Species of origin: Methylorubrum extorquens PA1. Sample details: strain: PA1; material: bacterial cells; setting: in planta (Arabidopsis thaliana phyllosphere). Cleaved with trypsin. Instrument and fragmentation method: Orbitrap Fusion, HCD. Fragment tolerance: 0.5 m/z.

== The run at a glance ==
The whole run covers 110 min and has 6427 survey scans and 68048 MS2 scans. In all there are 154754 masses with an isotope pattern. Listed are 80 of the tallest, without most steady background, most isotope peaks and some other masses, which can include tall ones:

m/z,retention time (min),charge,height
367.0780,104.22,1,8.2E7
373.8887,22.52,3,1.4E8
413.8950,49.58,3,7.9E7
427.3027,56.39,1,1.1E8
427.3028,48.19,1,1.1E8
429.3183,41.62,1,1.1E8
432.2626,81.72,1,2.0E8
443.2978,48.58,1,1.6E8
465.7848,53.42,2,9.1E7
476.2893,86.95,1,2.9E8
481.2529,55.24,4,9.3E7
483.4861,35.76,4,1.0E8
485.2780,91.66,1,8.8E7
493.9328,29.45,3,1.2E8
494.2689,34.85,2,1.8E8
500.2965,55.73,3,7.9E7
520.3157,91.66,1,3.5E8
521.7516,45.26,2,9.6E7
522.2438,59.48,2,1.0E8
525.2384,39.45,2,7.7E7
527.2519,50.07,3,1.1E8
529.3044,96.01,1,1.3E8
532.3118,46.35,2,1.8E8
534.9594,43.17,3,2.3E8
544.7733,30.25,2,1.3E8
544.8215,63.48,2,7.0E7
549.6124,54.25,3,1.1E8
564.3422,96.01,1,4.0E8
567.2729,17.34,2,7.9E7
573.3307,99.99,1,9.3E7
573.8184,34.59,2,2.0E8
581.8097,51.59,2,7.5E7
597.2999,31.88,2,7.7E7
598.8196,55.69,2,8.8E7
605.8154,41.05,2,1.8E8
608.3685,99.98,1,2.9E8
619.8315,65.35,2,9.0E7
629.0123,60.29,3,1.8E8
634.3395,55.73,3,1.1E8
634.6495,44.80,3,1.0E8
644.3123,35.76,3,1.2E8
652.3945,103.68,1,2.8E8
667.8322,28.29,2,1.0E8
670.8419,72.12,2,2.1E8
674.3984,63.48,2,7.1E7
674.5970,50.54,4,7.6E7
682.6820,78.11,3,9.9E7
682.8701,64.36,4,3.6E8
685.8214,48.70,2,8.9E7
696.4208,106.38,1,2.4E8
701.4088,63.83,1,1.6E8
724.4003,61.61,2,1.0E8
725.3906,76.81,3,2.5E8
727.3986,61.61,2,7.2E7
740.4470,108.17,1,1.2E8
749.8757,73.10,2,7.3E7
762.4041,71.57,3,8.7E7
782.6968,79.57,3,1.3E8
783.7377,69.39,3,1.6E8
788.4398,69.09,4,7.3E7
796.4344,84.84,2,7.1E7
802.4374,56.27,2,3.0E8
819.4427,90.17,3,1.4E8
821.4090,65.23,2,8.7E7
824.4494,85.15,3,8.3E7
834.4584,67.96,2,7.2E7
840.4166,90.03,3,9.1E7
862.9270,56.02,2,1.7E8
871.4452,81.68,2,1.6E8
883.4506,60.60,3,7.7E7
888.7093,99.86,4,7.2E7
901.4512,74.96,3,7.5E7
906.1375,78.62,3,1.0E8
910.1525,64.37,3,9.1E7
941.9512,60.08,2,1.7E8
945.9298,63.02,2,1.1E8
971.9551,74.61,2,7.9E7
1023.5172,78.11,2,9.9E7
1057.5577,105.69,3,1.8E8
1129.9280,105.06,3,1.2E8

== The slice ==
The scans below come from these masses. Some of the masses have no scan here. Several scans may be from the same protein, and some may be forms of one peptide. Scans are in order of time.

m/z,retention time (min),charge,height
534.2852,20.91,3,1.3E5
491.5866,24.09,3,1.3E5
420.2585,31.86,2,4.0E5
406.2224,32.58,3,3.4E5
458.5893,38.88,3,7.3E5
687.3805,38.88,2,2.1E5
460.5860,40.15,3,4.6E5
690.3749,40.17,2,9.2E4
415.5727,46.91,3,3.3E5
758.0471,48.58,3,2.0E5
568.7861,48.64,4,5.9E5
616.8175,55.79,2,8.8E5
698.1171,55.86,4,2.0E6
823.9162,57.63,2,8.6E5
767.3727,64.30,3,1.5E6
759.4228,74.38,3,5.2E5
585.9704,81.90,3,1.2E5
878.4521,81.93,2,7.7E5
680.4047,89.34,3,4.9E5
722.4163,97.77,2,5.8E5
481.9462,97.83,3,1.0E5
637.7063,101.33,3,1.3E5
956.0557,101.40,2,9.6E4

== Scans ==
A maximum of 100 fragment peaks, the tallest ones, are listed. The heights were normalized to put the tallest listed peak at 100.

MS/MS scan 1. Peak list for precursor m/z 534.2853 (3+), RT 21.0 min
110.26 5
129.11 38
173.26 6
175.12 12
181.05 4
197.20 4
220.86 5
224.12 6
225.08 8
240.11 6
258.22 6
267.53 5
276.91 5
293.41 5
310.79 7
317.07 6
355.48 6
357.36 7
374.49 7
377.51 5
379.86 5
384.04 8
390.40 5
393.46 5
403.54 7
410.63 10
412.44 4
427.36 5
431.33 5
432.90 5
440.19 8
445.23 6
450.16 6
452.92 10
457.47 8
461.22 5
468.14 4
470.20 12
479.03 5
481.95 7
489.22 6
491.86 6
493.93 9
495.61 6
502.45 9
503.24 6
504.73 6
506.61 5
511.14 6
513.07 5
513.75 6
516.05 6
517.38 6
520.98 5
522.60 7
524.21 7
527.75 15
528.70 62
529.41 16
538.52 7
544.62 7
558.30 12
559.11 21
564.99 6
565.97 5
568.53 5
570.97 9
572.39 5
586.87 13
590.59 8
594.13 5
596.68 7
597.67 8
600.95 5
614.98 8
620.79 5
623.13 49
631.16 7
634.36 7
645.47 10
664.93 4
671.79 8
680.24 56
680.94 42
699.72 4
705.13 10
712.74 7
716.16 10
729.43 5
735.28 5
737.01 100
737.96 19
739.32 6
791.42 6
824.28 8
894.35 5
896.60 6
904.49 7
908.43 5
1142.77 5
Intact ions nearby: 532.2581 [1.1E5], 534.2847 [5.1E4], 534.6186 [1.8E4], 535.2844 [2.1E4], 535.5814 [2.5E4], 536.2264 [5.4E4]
Sequences that fit:
1. KLDEARNELASAQR, near certain, 99%
Protein: Chaperone protein ClpB (clpB, A0A1S1P2S4, Methylorubrum extorquens)
Fragment annotation: 175.12 -> y1, 461.22 -> y4, 645.47 -> y6, 558.30 -> y10^2+, 623.13 -> y11^2+, 680.24 -> y12^2+, 737.01 -> y13^2+, 570.97 -> b10^2+, 705.13 -> b13-18^2+, 529.41 -> a5, 671.79 -> y12-17^2+ or y12-18^2+, 528.70 -> precursor-18^3+

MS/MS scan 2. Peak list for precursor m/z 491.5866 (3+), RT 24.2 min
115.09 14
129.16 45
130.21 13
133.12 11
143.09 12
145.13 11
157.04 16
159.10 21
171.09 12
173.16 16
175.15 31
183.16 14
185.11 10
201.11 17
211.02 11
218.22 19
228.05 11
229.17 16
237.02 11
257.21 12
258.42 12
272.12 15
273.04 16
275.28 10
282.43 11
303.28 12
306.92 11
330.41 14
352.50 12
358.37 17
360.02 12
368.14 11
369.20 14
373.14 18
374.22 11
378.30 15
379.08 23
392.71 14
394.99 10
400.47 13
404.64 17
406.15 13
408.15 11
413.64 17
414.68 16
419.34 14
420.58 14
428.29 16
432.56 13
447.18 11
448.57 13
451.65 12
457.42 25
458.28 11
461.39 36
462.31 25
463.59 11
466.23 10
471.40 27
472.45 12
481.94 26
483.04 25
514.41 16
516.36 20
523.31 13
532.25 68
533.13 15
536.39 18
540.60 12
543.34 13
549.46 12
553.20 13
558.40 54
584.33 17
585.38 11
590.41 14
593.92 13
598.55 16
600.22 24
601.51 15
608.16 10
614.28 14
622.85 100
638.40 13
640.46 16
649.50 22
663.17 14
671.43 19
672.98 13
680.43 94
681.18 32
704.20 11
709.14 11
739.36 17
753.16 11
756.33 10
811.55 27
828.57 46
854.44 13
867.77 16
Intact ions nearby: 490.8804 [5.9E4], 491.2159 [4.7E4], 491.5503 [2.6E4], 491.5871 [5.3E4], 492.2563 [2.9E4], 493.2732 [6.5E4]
Relative to scan 1, this peptide measures about 128.10 Da lighter. Recurring here: that scan's y1, y4, y10^2+, y11^2+ and y12^2+.
Sequences that fit:
1. LDEARNELASAQR, near certain, 99%
Protein: Chaperone protein ClpB (clpB, A0A1S1P2S4, Methylorubrum extorquens)
Fragment annotation: 175.15 -> y1, 303.28 -> y2, 461.39 -> y4, 532.25 -> y5, 558.40 -> y10^2+, 622.85 -> y11^2+, 680.43 -> y12^2+, 229.17 -> b2, 358.37 -> b3, 828.57 -> b7, 471.40 -> b8^2+, 533.13 -> y5 iso1

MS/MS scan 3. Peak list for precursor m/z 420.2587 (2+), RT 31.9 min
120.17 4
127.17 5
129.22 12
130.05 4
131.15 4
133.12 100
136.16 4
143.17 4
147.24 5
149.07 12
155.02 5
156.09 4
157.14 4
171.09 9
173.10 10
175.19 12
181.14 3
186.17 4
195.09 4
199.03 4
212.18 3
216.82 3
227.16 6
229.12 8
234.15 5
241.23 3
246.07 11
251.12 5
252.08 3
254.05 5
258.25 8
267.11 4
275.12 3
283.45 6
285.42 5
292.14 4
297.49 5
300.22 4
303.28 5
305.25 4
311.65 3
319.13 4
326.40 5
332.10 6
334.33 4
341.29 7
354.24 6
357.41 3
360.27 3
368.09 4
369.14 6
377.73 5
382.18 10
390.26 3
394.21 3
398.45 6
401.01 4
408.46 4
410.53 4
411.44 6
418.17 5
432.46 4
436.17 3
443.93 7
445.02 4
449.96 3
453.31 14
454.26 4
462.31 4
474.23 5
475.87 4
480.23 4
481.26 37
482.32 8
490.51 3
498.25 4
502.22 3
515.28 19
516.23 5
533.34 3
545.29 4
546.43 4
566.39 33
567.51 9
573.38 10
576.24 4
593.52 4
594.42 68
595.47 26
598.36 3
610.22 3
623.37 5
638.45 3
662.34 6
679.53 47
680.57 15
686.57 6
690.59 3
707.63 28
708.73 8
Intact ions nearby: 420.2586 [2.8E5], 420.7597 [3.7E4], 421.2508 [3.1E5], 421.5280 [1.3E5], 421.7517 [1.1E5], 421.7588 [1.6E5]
Sequences that fit:
1. RPAGVLLN, near certain, 99%
Protein: Chaperone protein ClpB (clpB, A0A1S1P2S4, Methylorubrum extorquens)
Fragment annotation: 133.12 -> y1, 246.07 -> y2, 515.28 -> y5, 254.05 -> b2, 382.18 -> b4, 481.26 -> b5, 594.42 -> b6, 229.12 -> y2-17, 129.22 -> a1, 453.31 -> a5, 566.39 -> a6, 482.32 -> b5 iso1, 516.23 -> y5 iso1, 595.47 -> b6 iso1

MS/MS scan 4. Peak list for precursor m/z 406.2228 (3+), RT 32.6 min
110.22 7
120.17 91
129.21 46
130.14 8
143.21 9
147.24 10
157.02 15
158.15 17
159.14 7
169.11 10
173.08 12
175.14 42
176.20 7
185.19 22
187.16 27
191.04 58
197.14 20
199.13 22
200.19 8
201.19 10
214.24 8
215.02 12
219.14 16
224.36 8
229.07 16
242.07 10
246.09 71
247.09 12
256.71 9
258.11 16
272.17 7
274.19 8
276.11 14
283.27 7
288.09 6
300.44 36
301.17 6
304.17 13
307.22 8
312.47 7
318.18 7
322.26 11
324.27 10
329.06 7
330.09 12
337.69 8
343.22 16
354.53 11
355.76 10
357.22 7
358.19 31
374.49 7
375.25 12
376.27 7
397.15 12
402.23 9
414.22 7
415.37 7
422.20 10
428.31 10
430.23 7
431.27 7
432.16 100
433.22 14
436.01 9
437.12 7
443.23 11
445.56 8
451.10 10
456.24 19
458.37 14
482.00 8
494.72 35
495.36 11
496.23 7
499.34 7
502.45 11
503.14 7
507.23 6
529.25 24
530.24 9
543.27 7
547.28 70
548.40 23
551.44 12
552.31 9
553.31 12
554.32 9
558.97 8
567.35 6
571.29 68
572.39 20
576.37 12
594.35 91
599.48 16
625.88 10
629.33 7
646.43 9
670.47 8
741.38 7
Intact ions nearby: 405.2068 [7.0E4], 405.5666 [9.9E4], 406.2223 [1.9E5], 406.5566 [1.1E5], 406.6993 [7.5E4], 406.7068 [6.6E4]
Sequences that fit:
1. KITLDVDGEAR, near certain, 99%
Protein: Chaperone protein ClpB (clpB, A0A1S1P2S4, Methylorubrum extorquens)
Fragment annotation: 175.14 -> y1, 246.09 -> y2, 375.25 -> y3, 432.16 -> y4, 547.28 -> y5, 274.19 -> y5^2+, 242.07 -> b2, 343.22 -> b3, 456.24 -> b4, 571.29 -> b5, 157.02 -> y1-18, 357.22 -> y3-18, 414.22 -> y4-18, 553.31 -> b5-18, 229.07 -> y2-17 or b4^2+, 433.22 -> y4 iso1, 548.40 -> y5 iso1, 572.39 -> b5 iso1

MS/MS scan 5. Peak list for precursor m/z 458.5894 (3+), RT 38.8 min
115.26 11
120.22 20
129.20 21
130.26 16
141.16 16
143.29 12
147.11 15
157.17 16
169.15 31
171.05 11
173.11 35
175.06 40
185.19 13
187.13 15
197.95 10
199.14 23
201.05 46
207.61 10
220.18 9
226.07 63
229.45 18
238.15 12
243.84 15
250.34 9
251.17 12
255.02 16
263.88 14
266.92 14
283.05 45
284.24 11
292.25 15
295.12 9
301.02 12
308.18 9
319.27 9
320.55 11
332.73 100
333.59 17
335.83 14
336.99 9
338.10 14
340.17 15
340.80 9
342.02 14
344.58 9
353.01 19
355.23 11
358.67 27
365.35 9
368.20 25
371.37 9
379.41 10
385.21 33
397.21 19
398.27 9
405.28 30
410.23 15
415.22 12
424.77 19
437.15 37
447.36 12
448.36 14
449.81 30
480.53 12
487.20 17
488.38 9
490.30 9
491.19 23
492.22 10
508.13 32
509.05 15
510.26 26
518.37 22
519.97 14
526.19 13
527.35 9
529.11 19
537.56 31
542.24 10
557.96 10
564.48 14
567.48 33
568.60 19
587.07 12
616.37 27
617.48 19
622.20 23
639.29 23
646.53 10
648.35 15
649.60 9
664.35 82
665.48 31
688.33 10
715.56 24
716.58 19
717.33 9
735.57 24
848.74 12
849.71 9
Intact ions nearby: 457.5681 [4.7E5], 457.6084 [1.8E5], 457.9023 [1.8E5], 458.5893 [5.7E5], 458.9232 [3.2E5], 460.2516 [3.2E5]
Sequences that fit:
1. EGNPQLAPGHLLK, near certain, 98%
Protein: Chaperone protein ClpB (clpB, A0A1S1P2S4, Methylorubrum extorquens)
Fragment annotation: 147.11 -> y1, 510.26 -> y4, 567.48 -> y5, 664.35 -> y6, 332.73 -> y6^2+, 735.57 -> y7, 368.20 -> y7^2+, 424.77 -> y8^2+, 537.56 -> y10^2+, 301.02 -> b3, 526.19 -> b5, 639.29 -> b6, 557.96 -> b11^2+, 283.05 -> b3-18, 508.13 -> b5-18, 187.13 -> b2 or y3^2+, 665.48 -> y6 iso1

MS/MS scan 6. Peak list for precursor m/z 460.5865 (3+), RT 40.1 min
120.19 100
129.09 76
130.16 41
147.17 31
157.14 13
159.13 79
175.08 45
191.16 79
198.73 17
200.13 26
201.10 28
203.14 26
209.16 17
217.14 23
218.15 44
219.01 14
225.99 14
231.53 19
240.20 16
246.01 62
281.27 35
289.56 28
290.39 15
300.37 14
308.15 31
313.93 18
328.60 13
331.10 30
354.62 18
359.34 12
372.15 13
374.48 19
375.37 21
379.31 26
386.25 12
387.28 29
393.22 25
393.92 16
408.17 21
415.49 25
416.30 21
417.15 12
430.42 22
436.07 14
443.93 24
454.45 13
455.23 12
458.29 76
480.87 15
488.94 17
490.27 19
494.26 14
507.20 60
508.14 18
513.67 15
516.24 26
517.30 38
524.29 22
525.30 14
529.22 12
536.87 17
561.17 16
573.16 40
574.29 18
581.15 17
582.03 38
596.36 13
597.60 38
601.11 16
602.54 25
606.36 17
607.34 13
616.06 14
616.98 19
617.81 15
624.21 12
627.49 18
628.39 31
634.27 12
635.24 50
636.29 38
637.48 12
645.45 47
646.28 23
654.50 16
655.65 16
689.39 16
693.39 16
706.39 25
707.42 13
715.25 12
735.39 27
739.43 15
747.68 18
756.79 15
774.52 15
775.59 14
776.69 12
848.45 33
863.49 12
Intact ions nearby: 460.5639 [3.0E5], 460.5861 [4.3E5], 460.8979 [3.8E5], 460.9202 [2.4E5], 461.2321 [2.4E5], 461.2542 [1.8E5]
Sequences that fit:
1. VAHAQVEQWLAK, near certain, 99%
Protein: Chaperone protein ClpB (clpB, A0A1S1P2S4, Methylorubrum extorquens)
Fragment annotation: 147.17 -> y1, 218.15 -> y2, 331.10 -> y3, 517.30 -> y4, 645.45 -> y5, 774.52 -> y6, 536.87 -> y9^2+, 308.15 -> b3, 507.20 -> b5, 606.36 -> b6, 735.39 -> b7, 863.49 -> b8, 582.03 -> b10^2+, 129.09 -> y1-18, 159.13 -> imm W, 508.14 -> b5 iso1, 646.28 -> y5 iso1

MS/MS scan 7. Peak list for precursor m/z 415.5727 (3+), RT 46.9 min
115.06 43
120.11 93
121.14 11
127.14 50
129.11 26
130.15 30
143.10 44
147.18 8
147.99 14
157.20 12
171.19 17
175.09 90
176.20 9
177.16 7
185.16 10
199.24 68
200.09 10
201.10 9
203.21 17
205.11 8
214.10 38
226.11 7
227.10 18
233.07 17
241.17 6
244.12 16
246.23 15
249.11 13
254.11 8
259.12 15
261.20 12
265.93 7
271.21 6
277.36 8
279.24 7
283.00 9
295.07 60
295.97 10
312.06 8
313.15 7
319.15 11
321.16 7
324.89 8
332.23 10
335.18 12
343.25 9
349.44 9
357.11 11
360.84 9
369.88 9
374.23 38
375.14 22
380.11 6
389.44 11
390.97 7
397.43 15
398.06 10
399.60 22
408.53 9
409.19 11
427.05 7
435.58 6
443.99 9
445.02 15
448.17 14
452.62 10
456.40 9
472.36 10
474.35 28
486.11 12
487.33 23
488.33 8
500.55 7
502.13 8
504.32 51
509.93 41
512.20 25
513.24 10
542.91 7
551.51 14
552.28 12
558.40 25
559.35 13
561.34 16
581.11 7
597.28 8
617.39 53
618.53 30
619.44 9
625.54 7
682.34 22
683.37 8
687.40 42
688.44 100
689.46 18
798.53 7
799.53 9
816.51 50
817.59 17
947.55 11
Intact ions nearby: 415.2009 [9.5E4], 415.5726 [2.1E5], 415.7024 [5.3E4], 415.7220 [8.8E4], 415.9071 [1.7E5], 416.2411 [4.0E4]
Sequences that fit:
1. LLAMEEALAKR, near certain, 99%
Protein: Chaperone protein ClpB (clpB, A0A1S1P2S4, Methylorubrum extorquens)
Fragment annotation: 175.09 -> y1, 374.23 -> y3, 487.33 -> y4, 816.51 -> y7, 947.55 -> y8, 474.35 -> y8^2+, 509.93 -> y9^2+, 227.10 -> b2, 798.53 -> y7-18, 199.24 -> a2, 558.40 -> y5 or b5, 687.40 -> y6 or b6, 488.33 -> y4 iso1, 817.59 -> y7 iso1

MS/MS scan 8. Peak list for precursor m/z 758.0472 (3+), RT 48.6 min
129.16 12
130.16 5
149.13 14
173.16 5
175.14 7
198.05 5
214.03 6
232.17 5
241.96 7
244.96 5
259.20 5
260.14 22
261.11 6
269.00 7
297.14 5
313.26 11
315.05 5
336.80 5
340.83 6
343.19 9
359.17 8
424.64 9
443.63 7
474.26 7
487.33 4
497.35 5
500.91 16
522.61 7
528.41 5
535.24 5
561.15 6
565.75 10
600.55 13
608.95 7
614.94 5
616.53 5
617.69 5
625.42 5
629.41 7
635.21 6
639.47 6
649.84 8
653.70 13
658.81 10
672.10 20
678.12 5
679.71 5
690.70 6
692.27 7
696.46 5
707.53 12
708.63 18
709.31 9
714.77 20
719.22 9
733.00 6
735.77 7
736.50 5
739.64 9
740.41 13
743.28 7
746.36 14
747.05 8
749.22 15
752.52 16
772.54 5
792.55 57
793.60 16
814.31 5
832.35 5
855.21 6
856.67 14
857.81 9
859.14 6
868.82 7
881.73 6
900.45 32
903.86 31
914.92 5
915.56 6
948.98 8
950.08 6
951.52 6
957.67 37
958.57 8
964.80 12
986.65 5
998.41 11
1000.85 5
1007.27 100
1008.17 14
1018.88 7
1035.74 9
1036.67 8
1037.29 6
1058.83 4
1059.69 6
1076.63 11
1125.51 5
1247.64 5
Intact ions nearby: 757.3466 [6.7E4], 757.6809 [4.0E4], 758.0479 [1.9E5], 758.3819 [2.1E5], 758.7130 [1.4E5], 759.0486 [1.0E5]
Sequences that fit:
1. MQVDSKPEELDNVDREIVR, near certain, 99%
Protein: Chaperone protein ClpB (clpB, A0A1S1P2S4, Methylorubrum extorquens)
Fragment annotation: 175.14 -> y1, 500.91 -> y8^2+, 614.94 -> y10^2+, 792.55 -> y13^2+, 856.67 -> y14^2+, 900.45 -> y15^2+, 600.55 -> y15^3+, 957.67 -> y16^2+, 1007.27 -> y17^2+, 260.14 -> b2, 359.17 -> b3, 474.26 -> b4, 561.15 -> b5, 915.56 -> b8, 232.17 -> a2

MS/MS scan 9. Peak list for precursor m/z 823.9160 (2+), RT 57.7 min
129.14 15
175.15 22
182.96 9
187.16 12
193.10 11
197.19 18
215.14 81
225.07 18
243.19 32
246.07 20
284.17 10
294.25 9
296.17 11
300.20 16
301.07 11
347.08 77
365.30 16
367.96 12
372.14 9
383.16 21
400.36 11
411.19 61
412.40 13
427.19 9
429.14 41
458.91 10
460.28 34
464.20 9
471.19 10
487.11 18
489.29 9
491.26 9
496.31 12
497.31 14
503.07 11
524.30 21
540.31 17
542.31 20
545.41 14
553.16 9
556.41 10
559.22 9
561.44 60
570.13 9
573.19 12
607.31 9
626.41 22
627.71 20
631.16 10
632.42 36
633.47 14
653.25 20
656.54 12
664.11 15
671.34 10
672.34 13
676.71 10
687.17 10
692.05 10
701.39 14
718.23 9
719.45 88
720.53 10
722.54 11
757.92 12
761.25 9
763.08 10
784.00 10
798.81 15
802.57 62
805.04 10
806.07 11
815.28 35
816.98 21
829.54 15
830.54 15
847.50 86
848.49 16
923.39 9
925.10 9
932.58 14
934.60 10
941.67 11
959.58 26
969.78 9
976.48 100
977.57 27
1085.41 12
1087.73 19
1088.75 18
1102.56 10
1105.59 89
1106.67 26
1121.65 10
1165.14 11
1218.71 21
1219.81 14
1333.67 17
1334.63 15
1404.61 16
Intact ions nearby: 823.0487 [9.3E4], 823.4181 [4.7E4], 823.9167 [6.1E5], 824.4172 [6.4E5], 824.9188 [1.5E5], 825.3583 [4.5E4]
Sequences that fit:
1. ELADLEEQSATITAR, near certain, 99%
Protein: Chaperone protein ClpB (clpB, A0A1S1P2S4, Methylorubrum extorquens)
Fragment annotation: 175.15 -> y1, 246.07 -> y2, 347.08 -> y3, 460.28 -> y4, 561.44 -> y5, 632.42 -> y6, 719.45 -> y7, 847.50 -> y8, 976.48 -> y9, 1105.59 -> y10, 1218.71 -> y11, 1333.67 -> y12, 1404.61 -> y13, 243.19 -> b2, 429.14 -> b4, 542.31 -> b5, 671.34 -> b6, 701.39 -> y7-18, 225.07 -> b2-18, 296.17 -> b3-18, 411.19 -> b4-18, 524.30 -> b5-18, 215.14 -> a2, 815.28 -> precursor-18^2+, 633.47 -> y6 iso1, 720.53 -> y7 iso1, 848.49 -> y8 iso1, 977.57 -> y9 iso1, 1106.67 -> y10 iso1, 1219.81 -> y11 iso1, 1334.63 -> y12 iso1

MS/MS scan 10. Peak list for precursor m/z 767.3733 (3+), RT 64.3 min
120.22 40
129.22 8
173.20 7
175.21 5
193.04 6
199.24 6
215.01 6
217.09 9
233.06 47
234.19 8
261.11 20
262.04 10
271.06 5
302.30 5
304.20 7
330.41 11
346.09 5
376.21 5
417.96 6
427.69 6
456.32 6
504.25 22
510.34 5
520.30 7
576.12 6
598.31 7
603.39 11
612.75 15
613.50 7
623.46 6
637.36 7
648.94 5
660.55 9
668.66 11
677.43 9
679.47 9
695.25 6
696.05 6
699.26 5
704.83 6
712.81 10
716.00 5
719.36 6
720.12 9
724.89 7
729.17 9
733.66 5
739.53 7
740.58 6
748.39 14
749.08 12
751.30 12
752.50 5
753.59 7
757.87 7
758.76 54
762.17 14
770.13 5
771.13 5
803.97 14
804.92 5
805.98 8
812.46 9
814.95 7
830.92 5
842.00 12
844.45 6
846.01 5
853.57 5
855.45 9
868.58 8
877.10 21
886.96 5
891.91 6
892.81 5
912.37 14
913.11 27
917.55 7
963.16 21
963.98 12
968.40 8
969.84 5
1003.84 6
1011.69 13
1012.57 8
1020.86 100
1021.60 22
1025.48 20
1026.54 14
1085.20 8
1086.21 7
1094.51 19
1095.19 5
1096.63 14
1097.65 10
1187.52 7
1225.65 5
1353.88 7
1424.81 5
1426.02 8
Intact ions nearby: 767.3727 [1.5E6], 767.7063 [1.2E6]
Sequences that fit:
1. LFDTAEQAAEKAGDSYVTVER, near certain, 99%
Protein: Chaperone protein ClpB (clpB, A0A1S1P2S4, Methylorubrum extorquens)
Fragment annotation: 175.21 -> y1, 304.20 -> y2, 504.25 -> y4, 603.39 -> y5, 302.30 -> y5^2+, 853.57 -> y7, 968.40 -> y8, 1025.48 -> y9, 1096.63 -> y10, 612.75 -> y11^2+, 1424.81 -> y13, 712.81 -> y13^2+, 812.46 -> y15^2+, 877.10 -> y16^2+, 912.37 -> y17^2+, 963.16 -> y18^2+, 1020.86 -> y19^2+, 1094.51 -> y20^2+, 261.11 -> b2, 376.21 -> b3, 1011.69 -> y19-18^2+, 1085.20 -> y20-18^2+, 758.76 -> b15-18^2+, 233.06 -> a2, 677.43 -> y12^2+ or b6, 748.39 -> y14^2+ or y6-18, 120.22 -> imm F, 1026.54 -> y9 iso1, 1097.65 -> y10 iso1

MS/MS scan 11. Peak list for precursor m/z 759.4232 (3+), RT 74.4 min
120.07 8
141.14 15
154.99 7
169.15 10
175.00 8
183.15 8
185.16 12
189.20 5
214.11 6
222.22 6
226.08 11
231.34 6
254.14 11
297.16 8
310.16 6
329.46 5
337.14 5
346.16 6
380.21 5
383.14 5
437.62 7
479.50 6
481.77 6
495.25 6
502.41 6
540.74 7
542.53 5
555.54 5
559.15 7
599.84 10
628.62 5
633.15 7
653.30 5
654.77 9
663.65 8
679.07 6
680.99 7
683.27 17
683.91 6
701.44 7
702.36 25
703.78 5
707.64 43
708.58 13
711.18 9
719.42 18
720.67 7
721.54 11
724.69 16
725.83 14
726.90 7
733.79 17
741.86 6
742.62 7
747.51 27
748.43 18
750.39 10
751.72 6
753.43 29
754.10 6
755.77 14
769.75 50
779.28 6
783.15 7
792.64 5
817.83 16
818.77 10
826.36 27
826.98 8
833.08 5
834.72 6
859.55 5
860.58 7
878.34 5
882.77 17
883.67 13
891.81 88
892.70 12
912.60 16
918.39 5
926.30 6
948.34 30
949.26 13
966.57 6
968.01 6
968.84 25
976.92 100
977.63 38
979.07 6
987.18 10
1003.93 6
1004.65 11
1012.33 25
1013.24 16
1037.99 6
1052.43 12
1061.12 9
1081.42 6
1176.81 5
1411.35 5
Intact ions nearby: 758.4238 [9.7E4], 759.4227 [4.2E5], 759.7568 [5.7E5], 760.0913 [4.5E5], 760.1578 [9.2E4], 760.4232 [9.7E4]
Sequences that fit:
1. VGPAGLMIGDVAAERRPAGVLLN, very likely, 90%
Protein: Chaperone protein ClpB (clpB, A0A1S1P2S4, Methylorubrum extorquens)
Fragment annotation: 769.75 -> y15^2+, 826.36 -> y16^2+, 891.81 -> y17^2+, 948.34 -> y18^2+, 976.92 -> y19^2+, 1012.33 -> y20^2+, 707.64 -> y21^3+, 254.14 -> b3, 495.25 -> b6, 719.42 -> b15^2+, 977.63 -> y9-18, 721.54 -> b8-18, 226.08 -> a3, 683.27 -> y7 or y13^2+, 753.43 -> precursor-18^3+

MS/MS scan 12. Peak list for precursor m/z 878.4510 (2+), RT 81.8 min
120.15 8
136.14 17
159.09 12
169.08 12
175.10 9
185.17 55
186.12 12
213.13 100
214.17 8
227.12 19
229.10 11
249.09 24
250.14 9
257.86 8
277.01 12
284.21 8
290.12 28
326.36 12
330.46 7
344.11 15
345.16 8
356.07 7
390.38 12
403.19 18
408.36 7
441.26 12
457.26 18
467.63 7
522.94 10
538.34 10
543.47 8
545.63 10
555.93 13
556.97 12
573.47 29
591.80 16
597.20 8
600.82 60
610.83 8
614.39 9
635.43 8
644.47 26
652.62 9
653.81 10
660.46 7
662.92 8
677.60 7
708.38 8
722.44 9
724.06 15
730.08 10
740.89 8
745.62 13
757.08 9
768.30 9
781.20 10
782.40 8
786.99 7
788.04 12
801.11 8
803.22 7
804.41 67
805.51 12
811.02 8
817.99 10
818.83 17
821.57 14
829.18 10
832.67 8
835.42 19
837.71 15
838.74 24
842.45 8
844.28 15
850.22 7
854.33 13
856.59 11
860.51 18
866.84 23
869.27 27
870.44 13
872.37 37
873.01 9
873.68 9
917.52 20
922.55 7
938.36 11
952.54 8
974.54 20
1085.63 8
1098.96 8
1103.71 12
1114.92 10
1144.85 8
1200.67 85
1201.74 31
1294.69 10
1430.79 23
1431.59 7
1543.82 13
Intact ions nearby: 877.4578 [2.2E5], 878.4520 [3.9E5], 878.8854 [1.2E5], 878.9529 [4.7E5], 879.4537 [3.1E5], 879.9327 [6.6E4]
Sequences that fit:
1. VLLDDPEGLC(cam)AGLIDR, near certain, 99%
Protein: Chaperone protein ClpB (clpB, A0A1S1P2S4, Methylorubrum extorquens)
Fragment annotation: 175.10 -> y1, 290.12 -> y2, 403.19 -> y3, 573.47 -> y5, 644.47 -> y6, 804.41 -> y7, 917.52 -> y8, 974.54 -> y9, 1103.71 -> y10, 1200.67 -> y11, 600.82 -> y11^2+, 1430.79 -> y13, 1543.82 -> y14, 829.18 -> y15^2+, 213.13 -> b2, 326.36 -> b3, 441.26 -> b4, 952.54 -> b9, 1085.63 -> y10-18, 543.47 -> y10-18^2+, 538.34 -> b5-18, 635.43 -> b6-18, 821.57 -> b8-18, 185.17 -> a2, 805.51 -> y7 iso1, 1201.74 -> y11 iso1, 1431.59 -> y13 iso1

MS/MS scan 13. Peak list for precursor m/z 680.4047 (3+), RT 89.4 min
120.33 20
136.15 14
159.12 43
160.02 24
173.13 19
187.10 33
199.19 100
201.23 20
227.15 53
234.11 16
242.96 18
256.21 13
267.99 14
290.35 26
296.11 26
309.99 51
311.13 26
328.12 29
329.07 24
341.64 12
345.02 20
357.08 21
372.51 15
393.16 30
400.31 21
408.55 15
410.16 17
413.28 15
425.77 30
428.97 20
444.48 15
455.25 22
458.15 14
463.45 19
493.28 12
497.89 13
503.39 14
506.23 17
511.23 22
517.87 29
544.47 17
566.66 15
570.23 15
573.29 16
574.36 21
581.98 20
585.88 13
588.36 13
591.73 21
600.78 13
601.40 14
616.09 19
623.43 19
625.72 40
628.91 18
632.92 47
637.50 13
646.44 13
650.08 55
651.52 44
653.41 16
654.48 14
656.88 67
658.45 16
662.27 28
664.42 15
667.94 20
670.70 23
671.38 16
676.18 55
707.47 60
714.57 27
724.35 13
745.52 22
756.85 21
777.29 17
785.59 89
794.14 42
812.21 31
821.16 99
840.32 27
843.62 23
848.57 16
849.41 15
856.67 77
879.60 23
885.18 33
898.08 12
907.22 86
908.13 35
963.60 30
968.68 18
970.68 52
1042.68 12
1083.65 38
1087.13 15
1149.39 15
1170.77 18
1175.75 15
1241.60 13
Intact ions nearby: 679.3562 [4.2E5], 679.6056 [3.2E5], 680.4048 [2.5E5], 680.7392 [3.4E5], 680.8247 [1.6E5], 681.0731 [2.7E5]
Sequences that fit:
1. ILTAAGVTAASLNAAINALRK, near certain, 99%
Protein: Chaperone protein ClpB (clpB, A0A1S1P2S4, Methylorubrum extorquens)
Fragment annotation: 601.40 -> y5, 714.57 -> y6, 785.59 -> y7, 428.97 -> y8^2+, 970.68 -> y9, 1083.65 -> y10, 1170.77 -> y11, 585.88 -> y11^2+, 656.88 -> y13^2+, 707.47 -> y14^2+, 821.16 -> y17^2+, 907.22 -> y19^2+, 963.60 -> y20^2+, 227.15 -> b2, 199.19 -> a2, 856.67 -> y8 or y18^2+

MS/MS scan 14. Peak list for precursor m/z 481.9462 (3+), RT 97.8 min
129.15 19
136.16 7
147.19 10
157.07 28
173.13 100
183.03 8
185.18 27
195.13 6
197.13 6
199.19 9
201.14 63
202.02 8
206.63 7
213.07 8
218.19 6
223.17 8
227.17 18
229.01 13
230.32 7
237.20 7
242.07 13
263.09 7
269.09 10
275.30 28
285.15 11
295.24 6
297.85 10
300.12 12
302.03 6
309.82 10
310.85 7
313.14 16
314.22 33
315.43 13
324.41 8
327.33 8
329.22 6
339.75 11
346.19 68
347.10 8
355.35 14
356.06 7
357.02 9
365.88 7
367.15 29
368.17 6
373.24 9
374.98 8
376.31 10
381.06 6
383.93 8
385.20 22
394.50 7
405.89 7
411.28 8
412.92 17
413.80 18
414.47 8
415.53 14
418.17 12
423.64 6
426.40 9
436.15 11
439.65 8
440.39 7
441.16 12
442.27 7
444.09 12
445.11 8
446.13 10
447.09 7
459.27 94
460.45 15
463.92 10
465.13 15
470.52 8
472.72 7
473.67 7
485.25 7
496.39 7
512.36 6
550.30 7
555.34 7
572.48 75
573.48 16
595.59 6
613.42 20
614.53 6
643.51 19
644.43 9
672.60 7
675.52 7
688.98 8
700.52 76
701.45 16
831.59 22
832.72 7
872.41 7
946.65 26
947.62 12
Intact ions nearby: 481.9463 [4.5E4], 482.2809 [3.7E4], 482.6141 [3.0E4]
Sequences that fit:
1. SLLALDMGALIAGAK, near certain, 99%
Protein: Chaperone protein ClpB (clpB, A0A1S1P2S4, Methylorubrum extorquens)
Fragment annotation: 147.19 -> y1, 218.19 -> y2, 275.30 -> y3, 346.19 -> y4, 459.27 -> y5, 572.48 -> y6, 643.51 -> y7, 700.52 -> y8, 831.59 -> y9, 946.65 -> y10, 201.14 -> b2, 314.22 -> b3, 613.42 -> b6, 129.15 -> y1-18, 329.22 -> y4-17, 173.13 -> a2, 460.45 -> y5 iso1, 573.48 -> y6 iso1, 614.53 -> b6 iso1, 644.43 -> y7 iso1, 701.45 -> y8 iso1, 832.72 -> y9 iso1, 947.62 -> y10 iso1

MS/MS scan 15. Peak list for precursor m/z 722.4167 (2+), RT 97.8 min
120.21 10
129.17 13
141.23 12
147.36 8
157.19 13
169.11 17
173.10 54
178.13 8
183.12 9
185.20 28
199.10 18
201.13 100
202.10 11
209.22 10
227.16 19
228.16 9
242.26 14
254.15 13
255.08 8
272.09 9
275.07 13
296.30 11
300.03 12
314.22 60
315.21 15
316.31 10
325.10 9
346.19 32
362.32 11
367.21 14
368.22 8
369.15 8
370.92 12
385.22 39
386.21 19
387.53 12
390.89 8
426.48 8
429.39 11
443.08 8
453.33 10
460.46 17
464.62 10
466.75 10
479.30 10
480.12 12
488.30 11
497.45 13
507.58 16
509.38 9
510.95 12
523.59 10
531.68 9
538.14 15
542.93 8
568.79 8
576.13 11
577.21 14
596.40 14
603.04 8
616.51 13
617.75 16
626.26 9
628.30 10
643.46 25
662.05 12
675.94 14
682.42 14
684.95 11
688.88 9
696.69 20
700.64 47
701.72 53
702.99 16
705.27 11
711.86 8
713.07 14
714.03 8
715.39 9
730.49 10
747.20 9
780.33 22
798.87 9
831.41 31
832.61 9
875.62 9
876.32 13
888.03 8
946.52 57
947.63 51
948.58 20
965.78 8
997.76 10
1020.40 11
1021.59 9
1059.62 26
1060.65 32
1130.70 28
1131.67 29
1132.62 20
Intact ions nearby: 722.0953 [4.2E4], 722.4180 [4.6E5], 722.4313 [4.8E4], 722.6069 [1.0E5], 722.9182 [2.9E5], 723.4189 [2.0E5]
Same neutral mass as scan 14, in a different charge state and at about the same time. The peaks in common include scan 14's b3, y1, y3, y4, y7, y8, y9 and y10.
Sequences that fit:
1. SLLALDMGALIAGAK, near certain, 99%
Protein: Chaperone protein ClpB (clpB, A0A1S1P2S4, Methylorubrum extorquens)
Fragment annotation: 147.36 -> y1, 275.07 -> y3, 346.19 -> y4, 643.46 -> y7, 700.64 -> y8, 831.41 -> y9, 946.52 -> y10, 1059.62 -> y11, 1130.70 -> y12, 201.13 -> b2, 314.22 -> b3, 385.22 -> b4, 183.12 -> b2-18, 296.30 -> b3-18, 367.21 -> b4-18, 173.10 -> a2, 832.61 -> y9 iso1

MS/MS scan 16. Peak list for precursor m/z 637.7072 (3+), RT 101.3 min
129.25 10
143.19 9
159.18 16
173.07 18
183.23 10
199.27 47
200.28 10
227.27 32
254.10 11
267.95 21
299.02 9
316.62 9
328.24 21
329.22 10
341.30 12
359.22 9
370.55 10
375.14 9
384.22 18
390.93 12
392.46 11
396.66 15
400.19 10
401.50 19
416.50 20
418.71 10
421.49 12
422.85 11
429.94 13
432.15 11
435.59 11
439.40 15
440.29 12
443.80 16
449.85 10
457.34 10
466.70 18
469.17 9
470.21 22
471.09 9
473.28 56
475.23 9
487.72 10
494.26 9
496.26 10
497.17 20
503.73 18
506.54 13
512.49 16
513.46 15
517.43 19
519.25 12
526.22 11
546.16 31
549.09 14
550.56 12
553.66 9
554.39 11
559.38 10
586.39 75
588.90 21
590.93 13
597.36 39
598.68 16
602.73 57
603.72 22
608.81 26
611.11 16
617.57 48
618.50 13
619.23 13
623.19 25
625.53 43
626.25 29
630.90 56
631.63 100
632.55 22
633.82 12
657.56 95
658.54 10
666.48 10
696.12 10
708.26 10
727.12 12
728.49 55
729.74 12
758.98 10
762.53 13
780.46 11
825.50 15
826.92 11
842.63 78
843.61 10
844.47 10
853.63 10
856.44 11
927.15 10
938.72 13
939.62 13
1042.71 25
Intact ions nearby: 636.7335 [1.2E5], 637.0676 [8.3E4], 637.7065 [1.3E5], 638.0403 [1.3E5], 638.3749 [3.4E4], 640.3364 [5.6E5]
Against scan 13, this peptide measures about 128.09 Da lighter. Shared peaks include that scan's b2. Shifted by that mass: scan 13's y5 to 473.28 (y4 here), y6 to 586.39 (y5 here), y7 to 657.56 (y6 here), y9 to 842.63 (y8 here), y11 to 1042.71 (y10 here).
Sequences that fit:
1. ILTAAGVTAASLNAAINALR, near certain, 99%
Protein: Chaperone protein ClpB (clpB, A0A1S1P2S4, Methylorubrum extorquens)
Fragment annotation: 359.22 -> y3, 473.28 -> y4, 586.39 -> y5, 657.56 -> y6, 728.49 -> y7, 842.63 -> y8, 1042.71 -> y10, 227.27 -> b2, 328.24 -> b3, 435.59 -> b10^2+, 780.46 -> b9-18, 199.27 -> a2, 658.54 -> y6 iso1, 843.61 -> y8 iso1

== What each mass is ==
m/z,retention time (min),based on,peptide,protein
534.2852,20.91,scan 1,KLDEARNELASAQR,clpB
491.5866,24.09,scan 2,LDEARNELASAQR,clpB
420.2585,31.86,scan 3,RPAGVLLN,clpB
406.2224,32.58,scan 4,KITLDVDGEAR,clpB
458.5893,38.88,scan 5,EGNPQLAPGHLLK,clpB
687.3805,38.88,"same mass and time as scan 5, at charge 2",EGNPQLAPGHLLK,clpB
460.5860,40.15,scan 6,VAHAQVEQWLAK,clpB
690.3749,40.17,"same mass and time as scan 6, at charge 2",VAHAQVEQWLAK,clpB
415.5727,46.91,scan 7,LLAMEEALAKR,clpB
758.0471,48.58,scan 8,MQVDSKPEELDNVDREIVR,clpB
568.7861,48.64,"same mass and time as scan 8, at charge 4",MQVDSKPEELDNVDREIVR,clpB
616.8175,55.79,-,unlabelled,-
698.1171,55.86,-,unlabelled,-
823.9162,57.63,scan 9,ELADLEEQSATITAR,clpB
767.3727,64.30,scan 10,LFDTAEQAAEKAGDSYVTVER,clpB
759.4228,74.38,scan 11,VGPAGLMIGDVAAERRPAGVLLN,clpB
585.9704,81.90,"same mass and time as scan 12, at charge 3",VLLDDPEGLC(cam)AGLIDR,clpB
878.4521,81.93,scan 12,VLLDDPEGLC(cam)AGLIDR,clpB
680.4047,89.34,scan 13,ILTAAGVTAASLNAAINALRK,clpB
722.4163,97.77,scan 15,SLLALDMGALIAGAK,clpB
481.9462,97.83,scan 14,SLLALDMGALIAGAK,clpB
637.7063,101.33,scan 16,ILTAAGVTAASLNAAINALR,clpB
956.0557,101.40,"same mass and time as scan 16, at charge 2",ILTAAGVTAASLNAAINALR,clpB

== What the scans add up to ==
- Scans 1, 2, 3, 4, 5, 6, 7, 8, 9, 10, 11, 12, 13, 14, 15 and 16: 15 peptides of Chaperone protein ClpB (clpB, A0A1S1P2S4, Methylorubrum extorquens). These scans cover residues 24-52, 59-70, 90-110, 126-146, 237-251, 404-422, 448-462, 479-492, 563-573, 794-804 and 852-874 of its 874 residues.